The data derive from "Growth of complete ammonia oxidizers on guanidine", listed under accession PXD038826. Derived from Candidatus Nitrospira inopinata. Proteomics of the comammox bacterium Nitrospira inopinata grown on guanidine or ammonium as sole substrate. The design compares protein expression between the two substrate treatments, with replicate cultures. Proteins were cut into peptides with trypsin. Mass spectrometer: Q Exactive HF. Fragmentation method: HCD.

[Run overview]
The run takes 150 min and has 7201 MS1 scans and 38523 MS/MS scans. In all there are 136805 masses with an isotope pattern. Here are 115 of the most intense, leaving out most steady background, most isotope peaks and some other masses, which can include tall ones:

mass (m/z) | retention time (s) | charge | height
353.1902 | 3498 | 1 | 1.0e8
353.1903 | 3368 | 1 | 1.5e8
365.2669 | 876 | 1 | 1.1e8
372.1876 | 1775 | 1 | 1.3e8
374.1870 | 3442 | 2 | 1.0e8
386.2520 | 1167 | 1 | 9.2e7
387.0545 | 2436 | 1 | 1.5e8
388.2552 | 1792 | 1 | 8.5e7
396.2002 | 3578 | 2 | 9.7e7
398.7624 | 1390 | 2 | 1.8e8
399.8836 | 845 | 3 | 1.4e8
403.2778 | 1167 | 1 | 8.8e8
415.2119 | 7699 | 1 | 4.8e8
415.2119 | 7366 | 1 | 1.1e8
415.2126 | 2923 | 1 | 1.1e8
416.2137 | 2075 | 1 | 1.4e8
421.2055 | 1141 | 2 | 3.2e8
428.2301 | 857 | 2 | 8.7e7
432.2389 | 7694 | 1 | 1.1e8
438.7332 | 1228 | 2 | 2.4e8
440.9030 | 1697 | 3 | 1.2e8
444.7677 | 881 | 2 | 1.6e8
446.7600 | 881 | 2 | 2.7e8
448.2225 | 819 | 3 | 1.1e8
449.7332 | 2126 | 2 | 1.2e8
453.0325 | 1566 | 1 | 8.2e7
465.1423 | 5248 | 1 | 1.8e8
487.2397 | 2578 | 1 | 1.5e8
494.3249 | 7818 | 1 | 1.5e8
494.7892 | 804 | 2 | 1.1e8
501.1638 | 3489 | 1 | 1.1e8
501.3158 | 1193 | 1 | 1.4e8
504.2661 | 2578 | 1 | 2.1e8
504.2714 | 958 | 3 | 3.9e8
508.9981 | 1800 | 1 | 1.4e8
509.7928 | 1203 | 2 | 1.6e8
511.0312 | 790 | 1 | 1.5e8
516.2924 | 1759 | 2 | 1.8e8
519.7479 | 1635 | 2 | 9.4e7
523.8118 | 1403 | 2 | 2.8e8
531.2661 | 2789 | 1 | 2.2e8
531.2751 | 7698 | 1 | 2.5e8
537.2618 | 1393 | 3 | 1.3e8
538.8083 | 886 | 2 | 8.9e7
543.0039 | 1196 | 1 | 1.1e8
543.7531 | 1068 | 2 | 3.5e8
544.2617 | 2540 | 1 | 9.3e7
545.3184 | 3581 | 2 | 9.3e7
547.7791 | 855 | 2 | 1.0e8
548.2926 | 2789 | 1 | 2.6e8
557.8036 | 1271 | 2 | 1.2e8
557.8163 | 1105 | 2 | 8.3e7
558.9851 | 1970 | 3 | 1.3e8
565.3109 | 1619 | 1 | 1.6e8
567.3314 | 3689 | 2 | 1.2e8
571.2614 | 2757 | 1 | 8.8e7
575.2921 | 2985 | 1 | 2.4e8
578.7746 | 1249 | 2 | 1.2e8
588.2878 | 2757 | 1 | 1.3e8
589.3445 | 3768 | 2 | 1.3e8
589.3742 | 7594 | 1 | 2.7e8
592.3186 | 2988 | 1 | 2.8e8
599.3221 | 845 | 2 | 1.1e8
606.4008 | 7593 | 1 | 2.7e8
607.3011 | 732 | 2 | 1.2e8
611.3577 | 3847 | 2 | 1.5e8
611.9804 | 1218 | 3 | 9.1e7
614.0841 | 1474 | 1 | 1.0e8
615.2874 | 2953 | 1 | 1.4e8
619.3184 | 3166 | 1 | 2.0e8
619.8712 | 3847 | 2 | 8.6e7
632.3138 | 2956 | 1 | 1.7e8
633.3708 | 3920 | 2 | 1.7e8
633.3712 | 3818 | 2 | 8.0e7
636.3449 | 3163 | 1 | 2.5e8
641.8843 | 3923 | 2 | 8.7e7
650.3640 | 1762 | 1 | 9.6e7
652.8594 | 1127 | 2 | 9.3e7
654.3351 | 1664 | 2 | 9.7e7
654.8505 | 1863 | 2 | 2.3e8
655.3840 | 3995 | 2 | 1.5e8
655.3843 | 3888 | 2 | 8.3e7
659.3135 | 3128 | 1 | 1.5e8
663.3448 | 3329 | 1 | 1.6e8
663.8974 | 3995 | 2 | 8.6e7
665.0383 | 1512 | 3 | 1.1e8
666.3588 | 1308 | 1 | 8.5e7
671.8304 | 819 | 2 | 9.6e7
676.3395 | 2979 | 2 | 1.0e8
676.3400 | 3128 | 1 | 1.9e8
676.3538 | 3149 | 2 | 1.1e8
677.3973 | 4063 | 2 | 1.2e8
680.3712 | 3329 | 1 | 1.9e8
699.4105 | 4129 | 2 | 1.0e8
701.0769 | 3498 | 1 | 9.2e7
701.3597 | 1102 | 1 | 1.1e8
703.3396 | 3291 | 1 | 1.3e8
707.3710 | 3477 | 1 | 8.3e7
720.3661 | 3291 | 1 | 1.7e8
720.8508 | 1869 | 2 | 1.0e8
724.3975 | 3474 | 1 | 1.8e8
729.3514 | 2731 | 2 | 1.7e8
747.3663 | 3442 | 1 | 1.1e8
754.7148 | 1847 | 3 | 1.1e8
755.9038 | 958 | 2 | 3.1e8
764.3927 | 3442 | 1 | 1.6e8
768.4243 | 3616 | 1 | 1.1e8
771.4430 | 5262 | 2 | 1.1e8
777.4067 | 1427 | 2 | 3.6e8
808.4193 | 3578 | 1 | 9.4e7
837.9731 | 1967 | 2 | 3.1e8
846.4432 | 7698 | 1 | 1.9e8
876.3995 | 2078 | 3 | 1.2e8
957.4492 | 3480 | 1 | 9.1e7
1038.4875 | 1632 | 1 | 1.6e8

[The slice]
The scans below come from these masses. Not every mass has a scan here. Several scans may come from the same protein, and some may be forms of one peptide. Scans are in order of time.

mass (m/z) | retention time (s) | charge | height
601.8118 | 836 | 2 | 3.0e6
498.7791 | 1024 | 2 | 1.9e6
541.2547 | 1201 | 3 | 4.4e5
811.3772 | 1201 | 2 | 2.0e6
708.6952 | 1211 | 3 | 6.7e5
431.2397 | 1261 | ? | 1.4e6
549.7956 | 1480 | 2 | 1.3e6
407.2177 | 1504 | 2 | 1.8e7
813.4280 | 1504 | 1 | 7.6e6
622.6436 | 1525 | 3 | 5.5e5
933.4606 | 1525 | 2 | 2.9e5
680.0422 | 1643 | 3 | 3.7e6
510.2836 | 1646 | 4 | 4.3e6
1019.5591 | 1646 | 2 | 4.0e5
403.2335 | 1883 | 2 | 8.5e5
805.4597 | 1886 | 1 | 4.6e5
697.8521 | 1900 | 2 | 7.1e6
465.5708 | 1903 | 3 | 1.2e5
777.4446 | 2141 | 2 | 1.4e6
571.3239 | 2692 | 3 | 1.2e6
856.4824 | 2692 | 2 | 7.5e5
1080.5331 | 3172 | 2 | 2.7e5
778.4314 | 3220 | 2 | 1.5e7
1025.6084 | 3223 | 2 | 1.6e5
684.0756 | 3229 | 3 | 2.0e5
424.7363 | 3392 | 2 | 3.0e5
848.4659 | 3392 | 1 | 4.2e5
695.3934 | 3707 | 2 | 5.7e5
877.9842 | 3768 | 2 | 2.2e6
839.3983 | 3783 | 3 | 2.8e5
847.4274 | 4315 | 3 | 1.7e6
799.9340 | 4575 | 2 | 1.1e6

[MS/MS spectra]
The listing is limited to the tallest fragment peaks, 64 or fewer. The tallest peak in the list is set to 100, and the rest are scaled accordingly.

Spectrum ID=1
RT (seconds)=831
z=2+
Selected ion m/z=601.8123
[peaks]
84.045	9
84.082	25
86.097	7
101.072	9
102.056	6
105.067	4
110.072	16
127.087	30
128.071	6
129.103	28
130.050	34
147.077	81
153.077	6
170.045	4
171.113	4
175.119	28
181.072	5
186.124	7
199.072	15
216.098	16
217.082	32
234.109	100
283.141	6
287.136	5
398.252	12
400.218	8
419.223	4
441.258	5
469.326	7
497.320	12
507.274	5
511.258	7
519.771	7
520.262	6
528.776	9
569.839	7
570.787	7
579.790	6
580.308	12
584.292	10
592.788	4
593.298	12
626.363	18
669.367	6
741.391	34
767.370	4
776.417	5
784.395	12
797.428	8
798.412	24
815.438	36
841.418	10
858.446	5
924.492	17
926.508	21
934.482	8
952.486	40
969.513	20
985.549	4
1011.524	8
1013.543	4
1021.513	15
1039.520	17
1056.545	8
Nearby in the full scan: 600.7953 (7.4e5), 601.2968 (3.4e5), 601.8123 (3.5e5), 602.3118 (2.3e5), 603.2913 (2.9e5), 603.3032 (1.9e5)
Best candidate: RIQVEDGK[+43.0058]SQ
How sure: 0.80
Could also be: nothing close
From: Uncharacterized protein (NITINOP_2019, A0A0S4KT89, Candidatus Nitrospira), if the peptide is right
What each peak is: 234.109 is y2 | 147.077 is y1 | 952.486 is b8-NH3 | 741.391 is b6 | 130.050 is y1-NH3 | 217.082 is y2-NH3 | 798.412 is b7 | 969.513 is b8 | 626.363 is b5 | 1039.520 is b9-NH3 | 216.098 is y2-H2O | 497.320 is b4 | 398.252 is b3 | 593.298 is parent-NH3(2+) | 528.776 is b9(2+) | 84.045 is immonium E-H2O | 101.072 is immonium Q | 1056.545 is b9 | 469.326 is a4 | 86.097 is immonium L/I | 519.771 is b9-H2O(2+) | 102.056 is immonium E | 520.262 is b9-NH3(2+)

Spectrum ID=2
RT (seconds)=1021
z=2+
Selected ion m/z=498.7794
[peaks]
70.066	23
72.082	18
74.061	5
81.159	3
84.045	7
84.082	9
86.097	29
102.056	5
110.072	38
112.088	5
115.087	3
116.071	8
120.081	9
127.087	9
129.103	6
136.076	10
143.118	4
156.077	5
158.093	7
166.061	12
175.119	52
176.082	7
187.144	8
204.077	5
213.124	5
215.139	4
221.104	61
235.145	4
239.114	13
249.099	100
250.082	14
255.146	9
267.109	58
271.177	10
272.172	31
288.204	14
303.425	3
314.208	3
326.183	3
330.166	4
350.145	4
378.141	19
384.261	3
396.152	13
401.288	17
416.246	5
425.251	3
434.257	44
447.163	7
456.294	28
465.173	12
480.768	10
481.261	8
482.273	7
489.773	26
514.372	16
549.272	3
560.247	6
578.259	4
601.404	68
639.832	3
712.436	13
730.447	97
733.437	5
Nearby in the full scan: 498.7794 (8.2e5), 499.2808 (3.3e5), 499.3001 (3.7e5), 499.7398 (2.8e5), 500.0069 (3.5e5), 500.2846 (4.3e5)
Best candidate: EHESLILR
How sure: 0.99
Could also be: nothing close
From: DUF255 domain-containing protein (NITINOP_2315, A0A0S4KSG6, Candidatus Nitrospira)
What each peak is: 249.099 is b2-H2O | 730.447 is y6 | 601.404 is y5 | 267.109 is b2 | 175.119 is y1 | 434.257 is y7(2+) | 110.072 is immonium H | 86.097 is immonium L/I | 489.773 is parent-H2O(2+) | 378.141 is b3-H2O | 401.288 is y3 | 514.372 is y4 | 288.204 is y2 | 239.114 is a2 | 712.436 is y6-H2O | 396.152 is b3 | 465.173 is b4-H2O | 271.177 is y2-NH3 | 158.093 is y1-NH3 | 84.045 is immonium E-H2O | 112.088 is immonium R-NH3 | 102.056 is a1 | 578.259 is b5-H2O | 330.166 is int. ESL | 384.261 is y3-NH3 | 425.251 is y7-H2O(2+) | 314.208 is int. SLI

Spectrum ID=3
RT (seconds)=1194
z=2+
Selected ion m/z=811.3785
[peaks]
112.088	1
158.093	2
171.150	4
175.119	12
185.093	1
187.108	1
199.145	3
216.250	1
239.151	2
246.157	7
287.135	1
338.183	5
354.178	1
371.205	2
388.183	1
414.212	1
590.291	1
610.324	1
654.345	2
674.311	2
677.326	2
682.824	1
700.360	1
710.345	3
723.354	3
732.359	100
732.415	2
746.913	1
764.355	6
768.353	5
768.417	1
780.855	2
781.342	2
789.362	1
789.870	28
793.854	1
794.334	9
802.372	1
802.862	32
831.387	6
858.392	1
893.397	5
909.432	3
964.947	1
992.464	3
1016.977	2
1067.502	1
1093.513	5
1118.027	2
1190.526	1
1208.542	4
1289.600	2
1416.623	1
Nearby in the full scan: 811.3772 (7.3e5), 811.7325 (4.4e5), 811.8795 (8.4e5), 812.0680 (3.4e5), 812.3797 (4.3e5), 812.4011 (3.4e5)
Best candidate: [+43.0058]-DVRDTVESSGGATER
How sure: 0.85
Could also be: nothing close
From: DUF255 domain-containing protein (NITINOP_2315, A0A0S4KSG6, Candidatus Nitrospira)
What each peak is: 732.359 is y14(2+) | 802.862 is parent-NH3(2+) | 175.119 is y1 | 764.355 is y8 | 893.397 is y9 | 1093.513 is y11 | 1208.542 is y12 | 723.354 is y14-H2O(2+) | 992.464 is y10 | 371.205 is int. VRD | 158.093 is y1-NH3 | 677.326 is y7 | 674.311 is y13-NH3(2+) | 802.372 is parent-H2O(2+) | 590.291 is y6 | 388.183 is y3-NH3 | 682.824 is y13(2+) | 112.088 is immonium R-NH3 | 287.135 is y2-NH3 | 858.392 is b7 | 414.212 is b3 | 1190.526 is y12-H2O

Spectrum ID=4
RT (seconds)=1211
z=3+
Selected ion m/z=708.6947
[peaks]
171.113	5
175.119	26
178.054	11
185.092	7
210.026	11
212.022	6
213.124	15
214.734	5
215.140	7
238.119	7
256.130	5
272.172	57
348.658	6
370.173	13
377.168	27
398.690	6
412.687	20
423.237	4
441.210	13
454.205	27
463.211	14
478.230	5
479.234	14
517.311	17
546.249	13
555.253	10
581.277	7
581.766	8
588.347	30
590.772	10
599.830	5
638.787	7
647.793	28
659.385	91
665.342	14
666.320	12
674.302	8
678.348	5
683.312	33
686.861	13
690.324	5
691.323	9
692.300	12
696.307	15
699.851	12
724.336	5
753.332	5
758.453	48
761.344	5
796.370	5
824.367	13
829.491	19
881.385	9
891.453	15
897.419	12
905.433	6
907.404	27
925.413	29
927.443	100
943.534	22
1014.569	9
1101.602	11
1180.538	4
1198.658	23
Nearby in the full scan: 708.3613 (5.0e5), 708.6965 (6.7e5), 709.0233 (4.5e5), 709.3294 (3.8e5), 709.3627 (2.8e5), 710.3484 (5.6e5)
Best candidate: TREGHDGATPSANAVAASALAR isolated at M+1
How sure: 0.99
Could also be: nothing close
From: DUF255 domain-containing protein (NITINOP_2315, A0A0S4KSG6, Candidatus Nitrospira)
What each peak is: 659.385 is y7 | 758.453 is y8 | 683.312 is b14(2+) | 588.347 is y6 | 925.413 is b9 | 647.793 is b13(2+) | 907.404 is b9-H2O | 454.205 is b9-H2O(2+) | 377.168 is b7(2+) | 175.119 is y1 | 1198.658 is y13 | 943.534 is y10 | 412.687 is b8(2+) | 829.491 is y9 | 517.311 is y5 | 696.307 is b6 | 463.211 is b9(2+) | 370.173 is b3-NH3 | 441.210 is int. PSANA | 546.249 is b11-H2O(2+) | 824.367 is b8 | 897.419 is a9 | 1101.602 is y12 | 555.253 is b11(2+) | 590.772 is b12(2+) | 1014.569 is y11 | 674.302 is b14-H2O(2+) | 581.766 is b12-H2O(2+) | 638.787 is b13-H2O(2+) | 238.119 is int. PSA-H2O | 581.277 is b5 | 185.092 is int. PS | 348.658 is b6(2+) | 753.332 is b7 | 724.336 is b15-NH3(2+) | 599.830 is y13(2+) | 256.130 is int. PSA | 796.370 is a8 | 171.113 is int. AV | 1180.538 is b12

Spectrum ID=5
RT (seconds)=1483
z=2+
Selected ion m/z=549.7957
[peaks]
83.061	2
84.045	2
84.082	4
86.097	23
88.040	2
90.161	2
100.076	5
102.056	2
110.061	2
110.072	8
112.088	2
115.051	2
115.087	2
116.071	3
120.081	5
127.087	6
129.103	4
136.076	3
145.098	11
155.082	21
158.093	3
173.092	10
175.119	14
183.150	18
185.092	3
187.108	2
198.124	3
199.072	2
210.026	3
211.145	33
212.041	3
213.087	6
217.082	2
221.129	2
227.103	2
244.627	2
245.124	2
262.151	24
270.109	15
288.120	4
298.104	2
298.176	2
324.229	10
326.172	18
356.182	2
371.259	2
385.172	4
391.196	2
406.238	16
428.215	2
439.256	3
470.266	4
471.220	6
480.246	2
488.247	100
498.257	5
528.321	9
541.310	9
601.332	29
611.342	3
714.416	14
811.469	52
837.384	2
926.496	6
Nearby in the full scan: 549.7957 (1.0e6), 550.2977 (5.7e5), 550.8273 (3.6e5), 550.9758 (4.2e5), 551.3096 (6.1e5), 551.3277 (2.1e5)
Best candidate: ATDPLIPESR
How sure: 0.99
Could also be: nothing close
From: DUF255 domain-containing protein (NITINOP_2315, A0A0S4KSG6, Candidatus Nitrospira)
What each peak is: 488.247 is y4 | 811.469 is y7 | 211.145 is int. PL | 601.332 is y5 | 262.151 is y2 | 86.097 is immonium L/I | 155.082 is b2-H2O | 183.150 is int. PL-CO | 326.172 is int. DPL | 406.238 is y7(2+) | 270.109 is b3-H2O | 714.416 is y6 | 175.119 is y1 | 145.098 is a2 | 173.092 is b2 | 324.229 is int. PLI | 471.220 is y4-NH3 | 213.087 is int. DP | 926.496 is y8 | 498.257 is b5 | 288.120 is b3 | 385.172 is b4 | 470.266 is a5 | 185.092 is int. DP-CO | 158.093 is y1-NH3 | 439.256 is int. DPLI | 611.342 is b6 | 88.040 is immonium D | 112.088 is immonium R-NH3 | 217.082 is int. TD | 227.103 is int. PE | 199.072 is int. TD-H2O | 391.196 is y3 | 480.246 is b5-H2O | 84.045 is immonium E-H2O | 245.124 is y2-NH3 | 102.056 is immonium E

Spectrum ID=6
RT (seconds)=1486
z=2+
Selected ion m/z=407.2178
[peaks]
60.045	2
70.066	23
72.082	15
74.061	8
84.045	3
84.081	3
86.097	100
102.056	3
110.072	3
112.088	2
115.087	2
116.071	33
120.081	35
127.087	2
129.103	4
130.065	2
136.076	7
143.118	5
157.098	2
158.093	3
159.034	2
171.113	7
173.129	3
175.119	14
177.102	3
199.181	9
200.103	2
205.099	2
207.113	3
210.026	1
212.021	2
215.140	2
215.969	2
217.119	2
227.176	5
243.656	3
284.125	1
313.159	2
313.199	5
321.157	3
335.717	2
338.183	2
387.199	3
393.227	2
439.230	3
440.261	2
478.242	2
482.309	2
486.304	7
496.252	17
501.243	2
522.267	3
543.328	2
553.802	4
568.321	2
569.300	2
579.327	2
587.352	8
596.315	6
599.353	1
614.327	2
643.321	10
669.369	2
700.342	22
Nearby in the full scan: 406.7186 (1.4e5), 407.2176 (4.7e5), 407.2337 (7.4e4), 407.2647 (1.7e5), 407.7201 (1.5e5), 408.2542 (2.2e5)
Best candidate: LGFGTYR
How sure: 0.99
Could also be: nothing close
From: DUF255 domain-containing protein (NITINOP_2315, A0A0S4KSG6, Candidatus Nitrospira)
What each peak is: 86.097 is immonium L/I | 120.081 is immonium F | 700.342 is y6 | 496.252 is y4 | 175.119 is y1 | 643.321 is y5 | 74.061 is immonium T | 171.113 is b2 | 136.076 is immonium Y | 143.118 is a2 | 177.102 is int. GF-CO | 439.230 is y3 | 158.093 is y1-NH3 | 321.157 is y2-NH3 | 112.088 is immonium R-NH3 | 205.099 is int. GF | 478.242 is y4-H2O | 338.183 is y2 | 313.159 is y5-H2O(2+)

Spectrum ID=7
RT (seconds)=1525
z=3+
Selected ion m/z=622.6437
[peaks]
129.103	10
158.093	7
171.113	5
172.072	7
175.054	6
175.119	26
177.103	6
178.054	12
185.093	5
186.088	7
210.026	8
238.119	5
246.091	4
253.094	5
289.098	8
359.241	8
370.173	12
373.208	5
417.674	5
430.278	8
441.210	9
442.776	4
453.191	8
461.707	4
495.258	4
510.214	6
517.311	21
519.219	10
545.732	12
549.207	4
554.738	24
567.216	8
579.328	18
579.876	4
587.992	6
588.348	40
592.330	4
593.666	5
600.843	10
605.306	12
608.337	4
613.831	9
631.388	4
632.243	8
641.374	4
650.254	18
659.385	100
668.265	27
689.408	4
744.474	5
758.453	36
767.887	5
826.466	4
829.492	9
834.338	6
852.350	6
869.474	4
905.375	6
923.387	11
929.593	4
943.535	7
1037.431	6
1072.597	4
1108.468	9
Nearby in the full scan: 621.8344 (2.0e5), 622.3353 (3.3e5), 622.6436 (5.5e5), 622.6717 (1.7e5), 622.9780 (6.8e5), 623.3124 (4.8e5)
Best candidate: EGHDGATPSANAVAASALAR
How sure: 0.99
Could also be: nothing close
From: DUF255 domain-containing protein (NITINOP_2315, A0A0S4KSG6, Candidatus Nitrospira)
What each peak is: 659.385 is y7 | 588.348 is y6 | 758.453 is y8 | 668.265 is b7 | 175.119 is y1 | 554.738 is b12(2+) | 517.311 is y5 | 650.254 is b7-H2O | 545.732 is b12-H2O(2+) | 370.173 is int. PSAN | 923.387 is b10 | 519.219 is b11(2+) | 1108.468 is b12 | 441.210 is int. PSANA | 829.492 is y9 | 567.216 is b6 | 430.278 is y4 | 359.241 is y3 | 453.191 is b10-H2O(2+) | 943.535 is y10 | 186.088 is int. AN | 158.093 is y1-NH3 | 1037.431 is b11 | 834.338 is b9-H2O | 905.375 is b10-H2O | 852.350 is b9 | 510.214 is b11-H2O(2+) | 253.094 is int. HD | 171.113 is int. AV | 185.093 is int. PS | 417.674 is b9-H2O(2+) | 641.374 is y7-H2O | 549.207 is b6-H2O

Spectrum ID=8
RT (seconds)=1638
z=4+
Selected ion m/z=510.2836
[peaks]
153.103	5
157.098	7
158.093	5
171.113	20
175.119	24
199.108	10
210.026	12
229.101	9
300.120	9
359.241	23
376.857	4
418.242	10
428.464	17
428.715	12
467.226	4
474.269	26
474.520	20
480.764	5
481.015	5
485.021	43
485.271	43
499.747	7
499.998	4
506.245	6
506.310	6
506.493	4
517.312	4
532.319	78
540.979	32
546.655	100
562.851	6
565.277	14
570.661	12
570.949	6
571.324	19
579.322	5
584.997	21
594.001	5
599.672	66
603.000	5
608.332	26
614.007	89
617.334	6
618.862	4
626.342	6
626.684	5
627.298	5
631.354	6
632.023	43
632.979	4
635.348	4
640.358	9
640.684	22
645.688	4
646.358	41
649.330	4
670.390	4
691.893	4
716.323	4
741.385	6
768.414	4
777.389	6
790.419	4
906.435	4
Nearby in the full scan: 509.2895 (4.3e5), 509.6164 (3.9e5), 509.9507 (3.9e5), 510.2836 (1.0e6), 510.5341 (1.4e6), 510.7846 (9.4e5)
Best candidate: TPSDVREEIIK[+43.0058]RPDIAR
How sure: 0.75
Could also be: nothing close
From: Uncharacterized protein (NITINOP_2019, A0A0S4KT89, Candidatus Nitrospira), if the peptide is right
What each peak is: 546.655 is y13(3+) | 614.007 is y15(3+) | 485.271 is y16(4+) iso1 | 485.021 is y16(4+) | 646.358 is y16(3+) | 474.269 is y4 | 175.119 is y1 | 359.241 is y3 | 584.997 is y14(3+) | 171.113 is a2 | 571.324 is y5 | 199.108 is b2 | 300.120 is int. PSD | 506.310 is y8(2+) | 562.851 is y9(2+) | 158.093 is y1-NH3 | 618.862 is y10-NH3(2+) | 691.893 is y11(2+)

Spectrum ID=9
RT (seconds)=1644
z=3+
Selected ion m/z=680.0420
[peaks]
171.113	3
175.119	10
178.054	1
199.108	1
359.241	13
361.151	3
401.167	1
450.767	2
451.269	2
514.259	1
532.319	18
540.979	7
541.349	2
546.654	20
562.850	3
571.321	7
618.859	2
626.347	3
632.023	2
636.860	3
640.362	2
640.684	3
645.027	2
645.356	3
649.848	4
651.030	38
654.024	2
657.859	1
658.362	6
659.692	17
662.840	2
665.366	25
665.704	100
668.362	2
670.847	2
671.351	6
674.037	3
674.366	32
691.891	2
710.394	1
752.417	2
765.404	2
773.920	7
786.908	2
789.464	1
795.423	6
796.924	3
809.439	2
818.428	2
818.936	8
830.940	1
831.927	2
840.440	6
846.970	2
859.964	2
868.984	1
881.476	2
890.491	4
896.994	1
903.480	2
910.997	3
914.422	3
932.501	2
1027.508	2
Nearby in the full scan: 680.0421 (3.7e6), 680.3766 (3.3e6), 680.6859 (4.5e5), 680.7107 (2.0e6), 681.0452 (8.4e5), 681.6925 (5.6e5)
Best candidate: TPSDVREEIIK[+43.0058]RPDIAR
How sure: 0.85
Could also be: nothing close
From: Uncharacterized protein (NITINOP_2019, A0A0S4KT89, Candidatus Nitrospira)
What each peak is: 674.366 is parent-NH3(3+) | 359.241 is y3 | 175.119 is y1 | 571.321 is y5 | 773.920 is b13-H2O(2+) | 840.440 is b14(2+) | 674.037 is parent-H2O(3+) | 914.422 is b8 | 562.850 is y9(2+) | 171.113 is a2 | 831.927 is b14-NH3(2+) | 932.501 is b16(2+) | 691.891 is y11(2+) | 1027.508 is b9 | 618.859 is y10-NH3(2+) | 199.108 is b2 | 710.394 is y6-NH3 | 514.259 is b9(2+) | 401.167 is b4

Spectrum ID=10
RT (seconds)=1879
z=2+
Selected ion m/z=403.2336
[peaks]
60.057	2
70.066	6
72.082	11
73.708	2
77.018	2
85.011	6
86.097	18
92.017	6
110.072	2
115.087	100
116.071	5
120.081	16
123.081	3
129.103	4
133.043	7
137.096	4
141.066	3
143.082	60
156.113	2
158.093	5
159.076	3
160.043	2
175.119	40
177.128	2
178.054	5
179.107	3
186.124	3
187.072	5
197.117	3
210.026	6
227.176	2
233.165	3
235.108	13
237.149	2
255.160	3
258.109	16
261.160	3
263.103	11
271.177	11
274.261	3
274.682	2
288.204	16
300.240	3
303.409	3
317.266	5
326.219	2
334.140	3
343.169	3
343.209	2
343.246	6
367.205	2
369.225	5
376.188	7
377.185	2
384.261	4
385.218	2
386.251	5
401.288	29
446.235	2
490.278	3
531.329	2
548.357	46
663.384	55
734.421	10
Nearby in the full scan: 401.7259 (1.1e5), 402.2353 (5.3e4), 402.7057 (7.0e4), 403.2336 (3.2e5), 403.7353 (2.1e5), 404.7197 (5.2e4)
Best candidate: AADFLLR
How sure: 0.99
Could also be: nothing close
From: DUF255 domain-containing protein (NITINOP_2315, A0A0S4KSG6, Candidatus Nitrospira)
What each peak is: 115.087 is a2 | 143.082 is b2 | 663.384 is y5 | 548.357 is y4 | 175.119 is y1 | 401.288 is y3 | 86.097 is immonium L/I | 288.204 is y2 | 120.081 is immonium F | 258.109 is b3 | 235.108 is int. DF-CO | 263.103 is int. DF | 271.177 is y2-NH3 | 734.421 is y6 | 376.188 is int. DFL | 187.072 is int. AD | 158.093 is y1-NH3 | 384.261 is y3-NH3 | 334.140 is int. ADF | 159.076 is int. AD-CO | 261.160 is int. FL | 233.165 is int. FL-CO | 274.682 is y4(2+) | 227.176 is int. LL | 531.329 is y4-NH3

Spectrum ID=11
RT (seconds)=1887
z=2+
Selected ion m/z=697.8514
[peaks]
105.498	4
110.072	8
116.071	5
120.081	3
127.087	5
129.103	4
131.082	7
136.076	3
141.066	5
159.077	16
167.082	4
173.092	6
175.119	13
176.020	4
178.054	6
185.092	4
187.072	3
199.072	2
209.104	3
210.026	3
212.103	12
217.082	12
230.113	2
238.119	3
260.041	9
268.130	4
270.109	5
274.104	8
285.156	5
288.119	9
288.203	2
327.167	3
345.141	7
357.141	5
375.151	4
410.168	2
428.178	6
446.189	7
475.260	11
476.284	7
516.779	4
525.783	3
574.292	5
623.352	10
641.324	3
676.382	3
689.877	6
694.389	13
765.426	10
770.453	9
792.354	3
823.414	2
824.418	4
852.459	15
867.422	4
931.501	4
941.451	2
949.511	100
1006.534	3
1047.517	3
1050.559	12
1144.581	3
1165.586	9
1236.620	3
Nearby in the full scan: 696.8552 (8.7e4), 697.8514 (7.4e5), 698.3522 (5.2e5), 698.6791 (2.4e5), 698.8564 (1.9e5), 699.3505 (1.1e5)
Best candidate: ASADTPSAAFSTLR
How sure: 0.99
Could also be: nothing close
From: Uncharacterized protein (NITINOP_2019, A0A0S4KT89, Candidatus Nitrospira)
What each peak is: 949.511 is y9 | 159.077 is b2 | 852.459 is y8 | 175.119 is y1 | 694.389 is y6 | 212.103 is b3-H2O | 1050.559 is y10 | 217.082 is int. DT | 475.260 is y9(2+) | 623.352 is y5 | 765.426 is y7 | 288.119 is int. ADT | 1165.586 is y11 | 274.104 is int. SAD | 446.189 is b5 | 345.141 is b4 | 131.082 is a2 | 476.284 is y4 | 428.178 is b5-H2O | 574.292 is y11-H2O(2+) | 270.109 is int. ADT-H2O | 141.066 is b2-H2O | 375.151 is int. SADT | 167.082 is int. PS-H2O | 516.779 is y10-H2O(2+) | 931.501 is y9-H2O | 185.092 is int. PS | 676.382 is y6-H2O | 327.167 is int. PSAA | 525.783 is y10(2+) | 187.072 is int. AD | 1236.620 is y12 | 120.081 is immonium F | 230.113 is b3 | 199.072 is int. DT-H2O | 288.203 is y2

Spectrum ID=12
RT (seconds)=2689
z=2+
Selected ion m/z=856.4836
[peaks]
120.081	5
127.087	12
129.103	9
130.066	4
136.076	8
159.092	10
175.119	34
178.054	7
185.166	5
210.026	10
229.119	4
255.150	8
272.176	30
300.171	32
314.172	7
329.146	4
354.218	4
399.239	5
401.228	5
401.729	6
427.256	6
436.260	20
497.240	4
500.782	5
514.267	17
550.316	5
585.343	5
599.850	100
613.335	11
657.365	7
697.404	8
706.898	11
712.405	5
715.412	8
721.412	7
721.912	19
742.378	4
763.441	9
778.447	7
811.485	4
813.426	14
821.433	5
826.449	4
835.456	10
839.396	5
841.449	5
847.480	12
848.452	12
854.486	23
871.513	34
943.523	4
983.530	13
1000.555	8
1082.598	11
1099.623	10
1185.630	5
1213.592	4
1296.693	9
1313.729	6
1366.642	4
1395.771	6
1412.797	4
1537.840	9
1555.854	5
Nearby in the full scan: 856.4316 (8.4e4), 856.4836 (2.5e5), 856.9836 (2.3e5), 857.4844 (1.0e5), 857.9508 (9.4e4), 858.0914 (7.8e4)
Best candidate: WLVDVVEPSGSVLRR
How sure: 0.99
Could also be: nothing close
From: Uncharacterized protein (NITINOP_2019, A0A0S4KT89, Candidatus Nitrospira)
What each peak is: 599.850 is y11(2+) | 175.119 is y1 | 871.513 is y8 | 300.171 is b2 | 272.176 is a2 | 854.486 is y8-NH3 | 436.260 is y8(2+) | 514.267 is b4 | 983.530 is y9-NH3 | 847.480 is parent-H2O(2+) | 1082.598 is y10-NH3 | 706.898 is y13(2+) | 613.335 is b5 | 1099.623 is y10 | 159.092 is immonium W | 1537.840 is b14 | 1296.693 is y12-NH3 | 763.441 is y14(2+) | 1000.555 is y9 | 657.365 is y12(2+) | 314.172 is int. VDV | 1395.771 is y13-NH3 | 1313.729 is y12 | 427.256 is y8-H2O(2+) | 399.239 is b3 | 500.782 is y9(2+) | 550.316 is y10(2+) | 841.449 is b7 | 585.343 is a5 | 712.405 is b6 | 1412.797 is y13 | 329.146 is int. PSGS | 229.119 is int. VE

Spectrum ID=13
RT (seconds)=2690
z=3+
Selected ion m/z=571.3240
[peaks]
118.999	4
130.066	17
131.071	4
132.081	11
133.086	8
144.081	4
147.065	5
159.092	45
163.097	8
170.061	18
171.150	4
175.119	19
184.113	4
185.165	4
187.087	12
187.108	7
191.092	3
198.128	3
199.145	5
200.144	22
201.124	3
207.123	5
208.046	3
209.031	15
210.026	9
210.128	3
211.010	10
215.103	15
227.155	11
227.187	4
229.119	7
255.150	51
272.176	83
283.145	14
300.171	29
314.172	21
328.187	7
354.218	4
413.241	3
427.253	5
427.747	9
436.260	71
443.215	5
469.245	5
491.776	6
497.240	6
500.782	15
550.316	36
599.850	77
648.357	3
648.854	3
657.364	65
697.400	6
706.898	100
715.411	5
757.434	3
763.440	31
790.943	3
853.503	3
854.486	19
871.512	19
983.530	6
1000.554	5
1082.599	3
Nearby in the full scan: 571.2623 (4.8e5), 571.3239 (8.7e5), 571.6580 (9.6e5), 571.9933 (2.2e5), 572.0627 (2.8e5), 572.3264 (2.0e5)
Same neutral mass as scan 12, in a different charge state and at about the same time. Shared peaks include scan 12's y8(2+), y9, y9(2+), y10(2+), y11(2+), y12(2+), y13(2+) and y14(2+).
Best candidate: WLVDVVEPSGSVLRR
How sure: 0.99
Could also be: nothing close
From: Uncharacterized protein (NITINOP_2019, A0A0S4KT89, Candidatus Nitrospira)
What each peak is: 706.898 is y13(2+) | 272.176 is a2 | 599.850 is y11(2+) | 436.260 is y8(2+) | 657.364 is y12(2+) | 159.092 is immonium W | 550.316 is y10(2+) | 763.440 is y14(2+) | 300.171 is b2 | 314.172 is int. VDV | 854.486 is y8-NH3 | 175.119 is y1 | 871.512 is y8 | 215.103 is int. VD | 500.782 is y9(2+) | 427.747 is y8-NH3(2+) | 187.108 is int. SV | 328.187 is int. LVD | 229.119 is int. VE | 491.776 is y9-H2O(2+) | 983.530 is y9-NH3 | 427.253 is y8-H2O(2+) | 443.215 is int. DVVE | 1000.554 is y9 | 199.145 is int. VV | 171.150 is int. VV-CO | 201.124 is int. VE-CO | 648.854 is y12-NH3(2+) | 757.434 is y7-NH3 | 648.357 is y12-H2O(2+) | 1082.599 is y10-NH3 | 413.241 is int. VDVV | 853.503 is y8-H2O

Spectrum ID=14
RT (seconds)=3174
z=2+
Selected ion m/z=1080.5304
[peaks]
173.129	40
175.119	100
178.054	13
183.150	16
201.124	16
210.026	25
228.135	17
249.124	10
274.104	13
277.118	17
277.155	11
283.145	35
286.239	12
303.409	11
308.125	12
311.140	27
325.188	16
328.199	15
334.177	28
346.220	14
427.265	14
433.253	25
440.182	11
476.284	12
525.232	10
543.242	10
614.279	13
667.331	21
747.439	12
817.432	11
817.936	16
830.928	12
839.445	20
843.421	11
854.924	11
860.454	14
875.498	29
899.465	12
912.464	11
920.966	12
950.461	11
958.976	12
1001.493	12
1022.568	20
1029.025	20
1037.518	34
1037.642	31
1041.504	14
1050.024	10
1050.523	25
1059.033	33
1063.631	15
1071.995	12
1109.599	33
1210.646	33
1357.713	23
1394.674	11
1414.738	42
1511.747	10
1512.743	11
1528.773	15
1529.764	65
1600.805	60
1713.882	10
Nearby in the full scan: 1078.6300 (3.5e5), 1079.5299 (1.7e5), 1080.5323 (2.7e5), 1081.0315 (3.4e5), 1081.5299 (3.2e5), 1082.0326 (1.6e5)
Best candidate: TGDSSLANGFTSFGATGLTVTR
How sure: 0.90
Could also be: nothing close
From: DUF255 domain-containing protein (NITINOP_2315, A0A0S4KSG6, Candidatus Nitrospira)
What each peak is: 175.119 is y1 | 1414.738 is y14 | 1210.646 is y12 | 1109.599 is y11 | 875.498 is y9 | 1357.713 is y13 | 1022.568 is y10 | 1528.773 is y15 | 274.104 is b3 | 614.279 is b7-H2O | 747.439 is y7 | 476.284 is y4 | 1001.493 is y20(2+) | 1512.743 is y15-NH3 iso1 | 543.242 is b6-H2O | 1511.747 is y15-NH3

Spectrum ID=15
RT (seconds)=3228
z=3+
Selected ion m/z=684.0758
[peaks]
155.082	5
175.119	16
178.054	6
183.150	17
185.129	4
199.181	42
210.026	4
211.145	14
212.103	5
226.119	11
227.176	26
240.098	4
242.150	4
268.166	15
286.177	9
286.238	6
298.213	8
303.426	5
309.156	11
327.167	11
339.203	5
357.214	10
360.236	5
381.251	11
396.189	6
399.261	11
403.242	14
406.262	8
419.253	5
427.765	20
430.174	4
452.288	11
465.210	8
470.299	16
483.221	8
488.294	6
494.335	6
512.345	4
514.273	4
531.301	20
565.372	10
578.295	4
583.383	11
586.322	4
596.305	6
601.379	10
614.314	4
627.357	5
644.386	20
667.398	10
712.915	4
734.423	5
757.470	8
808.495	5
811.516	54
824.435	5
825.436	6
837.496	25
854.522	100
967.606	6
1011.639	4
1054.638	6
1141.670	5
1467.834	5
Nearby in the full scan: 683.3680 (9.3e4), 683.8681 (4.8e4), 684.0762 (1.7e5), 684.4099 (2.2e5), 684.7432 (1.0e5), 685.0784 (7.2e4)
Best candidate: IIATLAPGATSSLPLLQGK[+43.0058]R
How sure: 0.90
Could also be: nothing close
From: DUF255 domain-containing protein (NITINOP_2315, A0A0S4KSG6, Candidatus Nitrospira)
What each peak is: 854.522 is y7 | 199.181 is a2 | 227.176 is b2 | 837.496 is y7-NH3 | 427.765 is y7(2+) | 644.386 is y5 | 531.301 is y4 | 183.150 is int. LP-CO | 175.119 is y1 | 268.166 is int. IAT-H2O | 211.145 is int. LP | 403.242 is y3 | 327.167 is int. PGAT | 452.288 is int. PLLQ | 399.261 is b4 | 381.251 is b4-H2O | 583.383 is b6 | 226.119 is int. APG | 357.214 is int. ATLA | 565.372 is b6-H2O | 286.177 is int. IAT | 298.213 is b3 | 757.470 is y6 | 967.606 is y8 | 494.335 is b5-H2O | 1054.638 is y9 | 808.495 is b9 | 627.357 is y5-NH3 | 155.082 is int. PG | 734.423 is y14(2+) | 1467.834 is y14 | 1141.670 is y10 | 419.253 is y7-NH3(2+) | 339.203 is int. LAPG | 512.345 is b5 | 242.150 is int. LQ | 514.273 is y4-NH3 | 185.129 is int. IA

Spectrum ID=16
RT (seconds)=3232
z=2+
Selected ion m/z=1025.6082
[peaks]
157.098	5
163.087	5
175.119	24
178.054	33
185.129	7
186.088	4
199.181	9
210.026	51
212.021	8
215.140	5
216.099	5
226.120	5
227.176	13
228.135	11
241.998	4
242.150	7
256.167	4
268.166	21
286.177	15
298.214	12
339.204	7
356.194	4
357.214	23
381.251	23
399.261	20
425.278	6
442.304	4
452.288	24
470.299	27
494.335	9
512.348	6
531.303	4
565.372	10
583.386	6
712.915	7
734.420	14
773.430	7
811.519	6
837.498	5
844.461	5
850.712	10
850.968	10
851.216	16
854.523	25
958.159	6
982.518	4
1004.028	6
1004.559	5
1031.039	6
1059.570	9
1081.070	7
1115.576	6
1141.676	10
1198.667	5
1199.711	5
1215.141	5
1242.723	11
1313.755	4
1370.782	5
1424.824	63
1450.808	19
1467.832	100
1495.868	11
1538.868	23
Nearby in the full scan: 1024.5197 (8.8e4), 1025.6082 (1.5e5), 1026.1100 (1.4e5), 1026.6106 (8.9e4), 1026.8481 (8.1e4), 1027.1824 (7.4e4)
The same neutral mass as scan 15, in a different charge state and at about the same time. The peaks in common include that scan's b5, b6, y1, y4, y7, y10, y14 and y14(2+).
Best candidate: IIATLAPGATSSLPLLQGK[+43.0058]R
How sure: 0.90
Could also be: nothing close
From: DUF255 domain-containing protein (NITINOP_2315, A0A0S4KSG6, Candidatus Nitrospira)
What each peak is: 1467.832 is y14 | 854.523 is y7 | 452.288 is int. PLLQ | 175.119 is y1 | 357.214 is int. ATLA | 381.251 is b4-H2O | 1538.868 is y15 | 268.166 is int. IAT-H2O | 399.261 is b4 | 1450.808 is y14-NH3 | 286.177 is int. IAT | 734.420 is y14(2+) | 227.176 is b2 | 298.214 is b3 | 1242.723 is y11 | 1141.676 is y10 | 565.372 is b6-H2O | 199.181 is a2 | 494.335 is b5-H2O | 339.204 is int. LAPG | 242.150 is int. LQ | 185.129 is int. IA | 583.386 is b6 | 512.348 is b5 | 1370.782 is y13 | 226.120 is int. APG | 215.140 is int. TL | 837.498 is y7-NH3 | 531.303 is y4 | 1313.755 is y12 | 186.088 is int. QG

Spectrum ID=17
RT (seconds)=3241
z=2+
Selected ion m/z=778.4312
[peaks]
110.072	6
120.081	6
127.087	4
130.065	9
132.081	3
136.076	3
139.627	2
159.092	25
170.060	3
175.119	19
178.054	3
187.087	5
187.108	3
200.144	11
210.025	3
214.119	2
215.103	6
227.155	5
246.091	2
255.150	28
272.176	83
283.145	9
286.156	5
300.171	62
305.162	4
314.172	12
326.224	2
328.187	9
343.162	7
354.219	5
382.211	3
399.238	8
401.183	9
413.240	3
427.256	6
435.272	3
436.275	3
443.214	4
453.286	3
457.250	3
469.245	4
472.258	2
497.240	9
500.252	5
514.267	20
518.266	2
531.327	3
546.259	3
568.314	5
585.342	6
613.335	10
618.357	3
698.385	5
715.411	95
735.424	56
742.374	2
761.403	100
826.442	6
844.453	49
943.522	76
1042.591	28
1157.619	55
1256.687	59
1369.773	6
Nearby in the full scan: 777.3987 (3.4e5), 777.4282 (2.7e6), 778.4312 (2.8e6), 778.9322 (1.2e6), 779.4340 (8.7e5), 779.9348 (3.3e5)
Against scan 13, the neutral mass is about 156.10 Da lighter. Recurring here: scan 13's b2 and y1. Moved by the same mass: that scan's y8 to 715.411 (y7 here), y9 to 844.453 (y8 here).
Best candidate: WLVDVVEPSGSVLR
How sure: 0.99
Could also be: nothing close
From: Uncharacterized protein (NITINOP_2019, A0A0S4KT89, Candidatus Nitrospira)
What each peak is: 715.411 is y7 | 272.176 is a2 | 943.522 is y9 | 300.171 is b2 | 1256.687 is y12 | 1157.619 is y11 | 844.453 is y8 | 1042.591 is y10 | 159.092 is immonium W | 514.267 is b4 | 175.119 is y1 | 314.172 is int. VDV | 613.335 is b5 | 328.187 is int. LVD | 399.238 is b3 | 1369.773 is y13 | 427.256 is int. LVDV | 215.103 is int. VD | 826.442 is y8-H2O | 585.342 is a5 | 698.385 is y7-NH3 | 443.214 is int. DVVE | 618.357 is y6 | 187.108 is int. SV | 531.327 is y5 | 413.240 is int. VDVV

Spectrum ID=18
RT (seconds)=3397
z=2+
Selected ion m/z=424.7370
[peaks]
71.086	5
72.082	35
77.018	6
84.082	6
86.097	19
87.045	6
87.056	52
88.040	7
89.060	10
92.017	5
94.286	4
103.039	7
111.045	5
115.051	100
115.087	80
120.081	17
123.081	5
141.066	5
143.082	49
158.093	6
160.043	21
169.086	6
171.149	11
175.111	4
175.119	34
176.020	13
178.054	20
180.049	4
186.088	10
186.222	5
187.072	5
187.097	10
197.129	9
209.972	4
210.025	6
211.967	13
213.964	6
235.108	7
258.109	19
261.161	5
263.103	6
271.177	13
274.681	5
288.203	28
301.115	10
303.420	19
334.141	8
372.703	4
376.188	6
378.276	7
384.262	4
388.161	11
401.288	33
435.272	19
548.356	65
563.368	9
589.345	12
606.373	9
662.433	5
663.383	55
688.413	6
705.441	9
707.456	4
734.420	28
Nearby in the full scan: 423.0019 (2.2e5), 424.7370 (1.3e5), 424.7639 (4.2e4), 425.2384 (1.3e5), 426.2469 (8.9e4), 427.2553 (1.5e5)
Compared with scan 10, the neutral mass is about 43.01 Da heavier. Recurring here: that scan's y1, y2, y3, y4, y4(2+), y5 and y6. Moved by the same mass: scan 10's b2 to 186.088, b3 to 301.115.
Best candidate: [+43.0058]-AADFLLR
How sure: 0.90
Could also be: nothing close
From: DUF255 domain-containing protein (NITINOP_2315, A0A0S4KSG6, Candidatus Nitrospira)
What each peak is: 115.051 is b1 | 548.356 is y4 | 663.383 is y5 | 87.056 is a1 | 175.119 is y1 | 401.288 is y3 | 288.203 is y2 | 734.420 is y6 | 86.097 is immonium L/I | 120.081 is immonium F | 271.177 is y2-NH3 | 301.115 is b3 | 186.088 is b2 | 334.141 is int. ADF | 235.108 is int. DF-CO | 88.040 is immonium D | 158.093 is a2 | 263.103 is int. DF | 376.188 is int. DFL | 187.072 is int. AD | 261.161 is int. FL | 274.681 is y4(2+) | 384.262 is y3-NH3

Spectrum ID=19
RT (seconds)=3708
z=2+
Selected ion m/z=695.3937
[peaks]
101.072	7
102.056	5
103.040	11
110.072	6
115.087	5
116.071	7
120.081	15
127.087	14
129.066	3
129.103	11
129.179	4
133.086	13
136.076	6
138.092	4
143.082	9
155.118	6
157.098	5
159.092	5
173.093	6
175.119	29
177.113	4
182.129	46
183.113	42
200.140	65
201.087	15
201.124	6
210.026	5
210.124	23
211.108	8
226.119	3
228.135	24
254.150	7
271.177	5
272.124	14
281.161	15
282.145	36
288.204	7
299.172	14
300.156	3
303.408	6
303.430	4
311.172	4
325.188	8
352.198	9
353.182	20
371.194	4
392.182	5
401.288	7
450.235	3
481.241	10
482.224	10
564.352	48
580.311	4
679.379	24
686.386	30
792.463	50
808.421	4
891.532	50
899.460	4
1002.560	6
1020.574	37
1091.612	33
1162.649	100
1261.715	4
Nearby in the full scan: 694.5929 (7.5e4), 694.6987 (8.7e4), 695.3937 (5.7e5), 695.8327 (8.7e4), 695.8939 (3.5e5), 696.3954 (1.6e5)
Best candidate: QVAAEVLDYILR
How sure: 0.99
Could also be: nothing close
From: DUF255 domain-containing protein (NITINOP_2315, A0A0S4KSG6, Candidatus Nitrospira)
What each peak is: 1162.649 is y10 | 200.140 is a2 | 891.532 is y7 | 792.463 is y6 | 564.352 is y4 | 1020.574 is y8 | 282.145 is b3-NH3 | 1091.612 is y9 | 686.386 is parent-H2O(2+) | 175.119 is y1 | 679.379 is y5 | 228.135 is b2 | 210.124 is b2-H2O | 353.182 is b4-NH3 | 201.087 is int. AE | 281.161 is b3-H2O | 299.172 is b3 | 272.124 is int. AAE | 482.224 is b5-NH3 | 481.241 is b5-H2O | 143.082 is int. AA | 352.198 is b4-H2O | 211.108 is b2-NH3 | 288.204 is y2 | 101.072 is a1 | 401.288 is y3 | 136.076 is immonium Y | 1002.560 is y8-H2O | 173.093 is int. AE-CO | 115.087 is int. AA-CO | 102.056 is immonium E | 392.182 is int. LDY | 271.177 is a3 | 580.311 is b6-H2O | 1261.715 is y11 | 371.194 is int. VAAE | 808.421 is b8-H2O | 300.156 is int. AEV

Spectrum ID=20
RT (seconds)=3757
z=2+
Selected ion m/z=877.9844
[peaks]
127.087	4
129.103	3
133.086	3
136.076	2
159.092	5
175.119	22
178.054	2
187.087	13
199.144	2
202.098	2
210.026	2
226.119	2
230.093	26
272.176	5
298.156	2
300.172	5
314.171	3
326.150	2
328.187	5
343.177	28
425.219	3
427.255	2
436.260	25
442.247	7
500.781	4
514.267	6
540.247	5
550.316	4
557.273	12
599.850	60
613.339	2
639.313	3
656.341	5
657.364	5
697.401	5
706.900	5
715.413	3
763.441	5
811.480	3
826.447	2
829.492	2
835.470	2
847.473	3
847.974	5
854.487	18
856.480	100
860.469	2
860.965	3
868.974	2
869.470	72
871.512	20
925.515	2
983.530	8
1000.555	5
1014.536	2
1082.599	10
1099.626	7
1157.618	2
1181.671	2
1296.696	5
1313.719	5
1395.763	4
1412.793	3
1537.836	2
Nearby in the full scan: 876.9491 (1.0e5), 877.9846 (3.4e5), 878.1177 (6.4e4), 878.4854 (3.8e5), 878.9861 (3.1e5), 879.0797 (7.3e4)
Compared with scan 12, this peptide measures about 43.00 Da heavier. Recurring here: scan 12's y10, y10(2+), y11(2+), y12, y12(2+), y13, y13(2+) and y14(2+). Shifted by that mass: that scan's b2 to 343.177, b3 to 442.247, b4 to 557.273, b5 to 656.341.
Best candidate: [+43.0058]-WLVDVVEPSGSVLRR
How sure: 0.60
Could also be: nothing close
From: Uncharacterized protein (NITINOP_2019, A0A0S4KT89, Candidatus Nitrospira), if the peptide is right
What each peak is: 869.470 is parent-NH3(2+) | 599.850 is y11(2+) | 343.177 is b2 | 230.093 is b1 | 436.260 is y8(2+) | 175.119 is y1 | 871.512 is y8 | 854.487 is y8-NH3 | 557.273 is b4 | 1082.599 is y10-NH3 | 983.530 is y9-NH3 | 1099.626 is y10 | 442.247 is b3 | 1296.696 is y12-NH3 | 763.441 is y14(2+) | 328.187 is int. LVD | 159.092 is immonium W | 706.900 is y13(2+) | 656.341 is b5 | 657.364 is y12(2+) | 1000.555 is y9 | 1313.719 is y12 | 550.316 is y10(2+) | 1395.763 is y13-NH3 | 500.781 is y9(2+) | 314.171 is int. VDV | 1412.793 is y13 | 1181.671 is y11-NH3 | 868.974 is parent-H2O(2+) | 427.255 is y8-H2O(2+) | 202.098 is a1 | 199.144 is int. VV

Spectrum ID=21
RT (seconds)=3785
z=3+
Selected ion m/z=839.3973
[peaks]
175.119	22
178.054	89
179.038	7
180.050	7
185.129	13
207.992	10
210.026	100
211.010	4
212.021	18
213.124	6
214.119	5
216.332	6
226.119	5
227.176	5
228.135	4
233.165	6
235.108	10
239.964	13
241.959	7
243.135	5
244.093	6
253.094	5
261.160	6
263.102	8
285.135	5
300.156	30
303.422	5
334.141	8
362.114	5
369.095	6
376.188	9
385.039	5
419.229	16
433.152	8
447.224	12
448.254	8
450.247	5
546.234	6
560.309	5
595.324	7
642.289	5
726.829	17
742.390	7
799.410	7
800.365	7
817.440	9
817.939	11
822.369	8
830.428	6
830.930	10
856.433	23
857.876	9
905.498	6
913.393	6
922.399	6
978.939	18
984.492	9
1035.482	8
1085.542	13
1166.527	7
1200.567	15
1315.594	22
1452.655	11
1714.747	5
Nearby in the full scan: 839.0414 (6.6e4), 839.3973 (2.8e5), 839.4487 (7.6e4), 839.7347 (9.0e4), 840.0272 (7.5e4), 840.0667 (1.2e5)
Best candidate: LADFILEDFHDDTQGGFFTTAR
How sure: 0.99
Could also be: nothing close
From: DUF255 domain-containing protein (NITINOP_2315, A0A0S4KSG6, Candidatus Nitrospira)
What each peak is: 300.156 is b3 | 856.433 is y8 | 1315.594 is y12 | 175.119 is y1 | 978.939 is y17(2+) | 726.829 is y13(2+) | 419.229 is a4 | 1200.567 is y11 | 185.129 is b2 | 1085.542 is y10 | 447.224 is b4 | 1452.655 is y13 | 984.492 is y9 | 376.188 is int. DFI | 857.876 is y15(2+) | 448.254 is y4 | 334.141 is int. ADF | 822.369 is b14-NH3(2+) | 1035.482 is y18(2+) | 595.324 is y5 | 1166.527 is y20(2+) | 799.410 is y7 | 800.365 is y14(2+) | 742.390 is y6 | 913.393 is y16-H2O(2+) | 922.399 is y16(2+) | 1714.747 is y15 | 560.309 is b5

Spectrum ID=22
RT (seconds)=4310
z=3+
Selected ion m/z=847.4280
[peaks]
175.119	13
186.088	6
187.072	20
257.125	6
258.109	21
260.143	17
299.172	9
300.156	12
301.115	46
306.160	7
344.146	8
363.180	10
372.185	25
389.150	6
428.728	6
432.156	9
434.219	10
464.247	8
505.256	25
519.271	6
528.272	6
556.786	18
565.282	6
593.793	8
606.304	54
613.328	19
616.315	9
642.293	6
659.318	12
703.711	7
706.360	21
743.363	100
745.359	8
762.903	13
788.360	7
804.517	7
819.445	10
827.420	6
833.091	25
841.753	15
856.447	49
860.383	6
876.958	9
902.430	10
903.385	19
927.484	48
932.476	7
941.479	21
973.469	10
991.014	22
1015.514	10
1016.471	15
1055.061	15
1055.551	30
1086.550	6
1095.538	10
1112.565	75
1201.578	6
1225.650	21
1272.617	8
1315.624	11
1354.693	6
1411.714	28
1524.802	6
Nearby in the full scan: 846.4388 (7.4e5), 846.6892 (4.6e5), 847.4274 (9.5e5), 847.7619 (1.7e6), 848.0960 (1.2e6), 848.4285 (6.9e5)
Best candidate: [+43.0058]-AGEMKVEDLLGELGQAIHTAQMR
How sure: 0.90
Could also be: nothing close
From: Uncharacterized protein (NITINOP_2019, A0A0S4KT89, Candidatus Nitrospira)
What each peak is: 743.363 is y6 | 1112.565 is y10 | 606.304 is y5 | 856.447 is y7 | 927.484 is y8 | 301.115 is b3 | 1055.551 is y9 | 1411.714 is y13 | 505.256 is y4 | 372.185 is y6(2+) | 991.014 is y18(2+) | 941.479 is y17(2+) | 1225.650 is y11 | 706.360 is y13(2+) | 187.072 is int. GE | 613.328 is y11(2+) | 903.385 is b8 | 556.786 is y10(2+) | 260.143 is int. MK | 1055.061 is y19(2+) | 1016.471 is b9 | 841.753 is parent-NH3(3+) | 762.903 is y14(2+) | 175.119 is y1 | 300.156 is int. LGE | 659.318 is b6 | 1315.624 is b12 | 819.445 is y15(2+) | 1095.538 is y10-NH3 | 363.180 is y6-H2O(2+) | 434.219 is y3 | 876.958 is y16(2+) | 299.172 is int. LGQ | 432.156 is b4 | 593.793 is b11(2+) | 344.146 is int. VED | 464.247 is y8(2+) | 306.160 is y2 | 932.476 is y17-H2O(2+) | 788.360 is b7 | 528.272 is y9(2+) | 565.282 is b10(2+) | 428.728 is y7(2+) | 257.125 is int. GQA | 1524.802 is y14 | 186.088 is int. GQ | 1354.693 is y12 | 642.293 is b6-NH3 | 519.271 is y9-H2O(2+)

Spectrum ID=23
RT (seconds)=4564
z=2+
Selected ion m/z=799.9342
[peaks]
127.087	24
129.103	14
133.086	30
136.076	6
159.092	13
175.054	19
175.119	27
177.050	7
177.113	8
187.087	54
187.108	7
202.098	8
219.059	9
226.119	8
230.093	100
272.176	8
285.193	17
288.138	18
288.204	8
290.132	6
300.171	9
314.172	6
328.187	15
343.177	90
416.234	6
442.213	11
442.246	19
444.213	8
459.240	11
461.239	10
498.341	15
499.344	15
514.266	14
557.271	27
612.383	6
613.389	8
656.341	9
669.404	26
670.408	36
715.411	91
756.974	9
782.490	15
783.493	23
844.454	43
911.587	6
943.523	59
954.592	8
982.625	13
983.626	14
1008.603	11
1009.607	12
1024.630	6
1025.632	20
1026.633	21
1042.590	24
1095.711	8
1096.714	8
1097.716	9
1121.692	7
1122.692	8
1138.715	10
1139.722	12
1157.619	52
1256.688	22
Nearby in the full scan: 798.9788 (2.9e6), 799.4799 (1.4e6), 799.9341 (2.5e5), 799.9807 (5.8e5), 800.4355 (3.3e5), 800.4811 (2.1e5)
Compared with scan 17, the neutral mass is about 43.01 Da heavier. Shared peaks include that scan's y1, y7, y8, y9, y10, y11 and y12. Shifted by that mass: that scan's b2 to 343.177, b3 to 442.246, b4 to 557.271, b5 to 656.341.
Best candidate: [+43.0058]-WLVDVVEPSGSVLR
How sure: 0.90
Could also be: nothing close
From: Uncharacterized protein (NITINOP_2019, A0A0S4KT89, Candidatus Nitrospira)
What each peak is: 230.093 is b1 | 715.411 is y7 | 343.177 is b2 | 943.523 is y9 | 1157.619 is y11 | 844.454 is y8 | 175.119 is y1 | 557.271 is b4 | 1042.590 is y10 | 1256.688 is y12 | 442.246 is b3 | 328.187 is int. LVD | 159.092 is immonium W | 656.341 is b5 | 202.098 is a1 | 288.204 is y2 | 187.108 is int. SV | 314.172 is int. VDV

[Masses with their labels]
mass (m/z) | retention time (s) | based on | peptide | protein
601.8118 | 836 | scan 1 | RIQVEDGK[+43.0058]SQ (uncertain) | Uncharacterized protein (A0A0S4KT89), if the peptide is right
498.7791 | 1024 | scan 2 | EHESLILR | DUF255 domain-containing protein (A0A0S4KSG6)
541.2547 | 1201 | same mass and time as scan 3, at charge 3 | [+43.0058]-DVRDTVESSGGATER | DUF255 domain-containing protein (A0A0S4KSG6)
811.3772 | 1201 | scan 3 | [+43.0058]-DVRDTVESSGGATER | DUF255 domain-containing protein (A0A0S4KSG6)
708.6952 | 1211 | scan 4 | TREGHDGATPSANAVAASALAR isolated at M+1 | DUF255 domain-containing protein (A0A0S4KSG6)
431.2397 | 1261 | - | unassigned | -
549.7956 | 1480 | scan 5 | ATDPLIPESR | DUF255 domain-containing protein (A0A0S4KSG6)
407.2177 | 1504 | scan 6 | LGFGTYR | DUF255 domain-containing protein (A0A0S4KSG6)
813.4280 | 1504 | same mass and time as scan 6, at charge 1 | LGFGTYR | DUF255 domain-containing protein (A0A0S4KSG6)
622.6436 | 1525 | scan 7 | EGHDGATPSANAVAASALAR | DUF255 domain-containing protein (A0A0S4KSG6)
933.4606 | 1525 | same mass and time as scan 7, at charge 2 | EGHDGATPSANAVAASALAR | DUF255 domain-containing protein (A0A0S4KSG6)
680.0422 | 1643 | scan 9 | TPSDVREEIIK[+43.0058]RPDIAR | Uncharacterized protein (A0A0S4KT89)
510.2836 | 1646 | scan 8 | TPSDVREEIIK[+43.0058]RPDIAR (uncertain) | Uncharacterized protein (A0A0S4KT89), if the peptide is right
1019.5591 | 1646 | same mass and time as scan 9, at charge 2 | TPSDVREEIIK[+43.0058]RPDIAR | Uncharacterized protein (A0A0S4KT89)
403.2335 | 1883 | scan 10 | AADFLLR | DUF255 domain-containing protein (A0A0S4KSG6)
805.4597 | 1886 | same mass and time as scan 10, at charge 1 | AADFLLR | DUF255 domain-containing protein (A0A0S4KSG6)
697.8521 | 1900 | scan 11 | ASADTPSAAFSTLR | Uncharacterized protein (A0A0S4KT89)
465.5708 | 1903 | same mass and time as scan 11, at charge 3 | ASADTPSAAFSTLR | Uncharacterized protein (A0A0S4KT89)
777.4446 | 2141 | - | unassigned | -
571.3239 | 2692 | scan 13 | WLVDVVEPSGSVLRR | Uncharacterized protein (A0A0S4KT89)
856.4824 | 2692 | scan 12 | WLVDVVEPSGSVLRR | Uncharacterized protein (A0A0S4KT89)
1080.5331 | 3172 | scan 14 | TGDSSLANGFTSFGATGLTVTR | DUF255 domain-containing protein (A0A0S4KSG6)
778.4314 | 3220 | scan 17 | WLVDVVEPSGSVLR | Uncharacterized protein (A0A0S4KT89)
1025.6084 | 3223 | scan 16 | IIATLAPGATSSLPLLQGK[+43.0058]R | DUF255 domain-containing protein (A0A0S4KSG6)
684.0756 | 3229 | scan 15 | IIATLAPGATSSLPLLQGK[+43.0058]R | DUF255 domain-containing protein (A0A0S4KSG6)
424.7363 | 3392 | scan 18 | [+43.0058]-AADFLLR | DUF255 domain-containing protein (A0A0S4KSG6)
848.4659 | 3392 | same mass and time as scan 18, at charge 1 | [+43.0058]-AADFLLR | DUF255 domain-containing protein (A0A0S4KSG6)
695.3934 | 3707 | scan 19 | QVAAEVLDYILR | DUF255 domain-containing protein (A0A0S4KSG6)
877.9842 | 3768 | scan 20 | [+43.0058]-WLVDVVEPSGSVLRR (uncertain) | Uncharacterized protein (A0A0S4KT89), if the peptide is right
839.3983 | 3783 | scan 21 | LADFILEDFHDDTQGGFFTTAR | DUF255 domain-containing protein (A0A0S4KSG6)
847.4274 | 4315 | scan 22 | [+43.0058]-AGEMKVEDLLGELGQAIHTAQMR | Uncharacterized protein (A0A0S4KT89)
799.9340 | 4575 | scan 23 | [+43.0058]-WLVDVVEPSGSVLR | Uncharacterized protein (A0A0S4KT89)

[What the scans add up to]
- Scans 2, 3, 4, 5, 6, 7, 10, 14, 15, 16, 18, 19 and 21: 11 peptides of DUF255 domain-containing protein (NITINOP_2315, A0A0S4KSG6, Candidatus Nitrospira). These scans cover residues 298-309, 450-456, 509-560, 636-655, 680-694, 727-755 and 1157-1166 of its 1226 residues.
- Scans 9, 11, 12, 13, 17, 22 and 23: 5 peptides of Uncharacterized protein (NITINOP_2019, A0A0S4KT89, Candidatus Nitrospira). These scans cover residues 2-24, 71-84, 101-117 and 138-152 of its 161 residues. Scans 1, 8 and 20 may belong here too.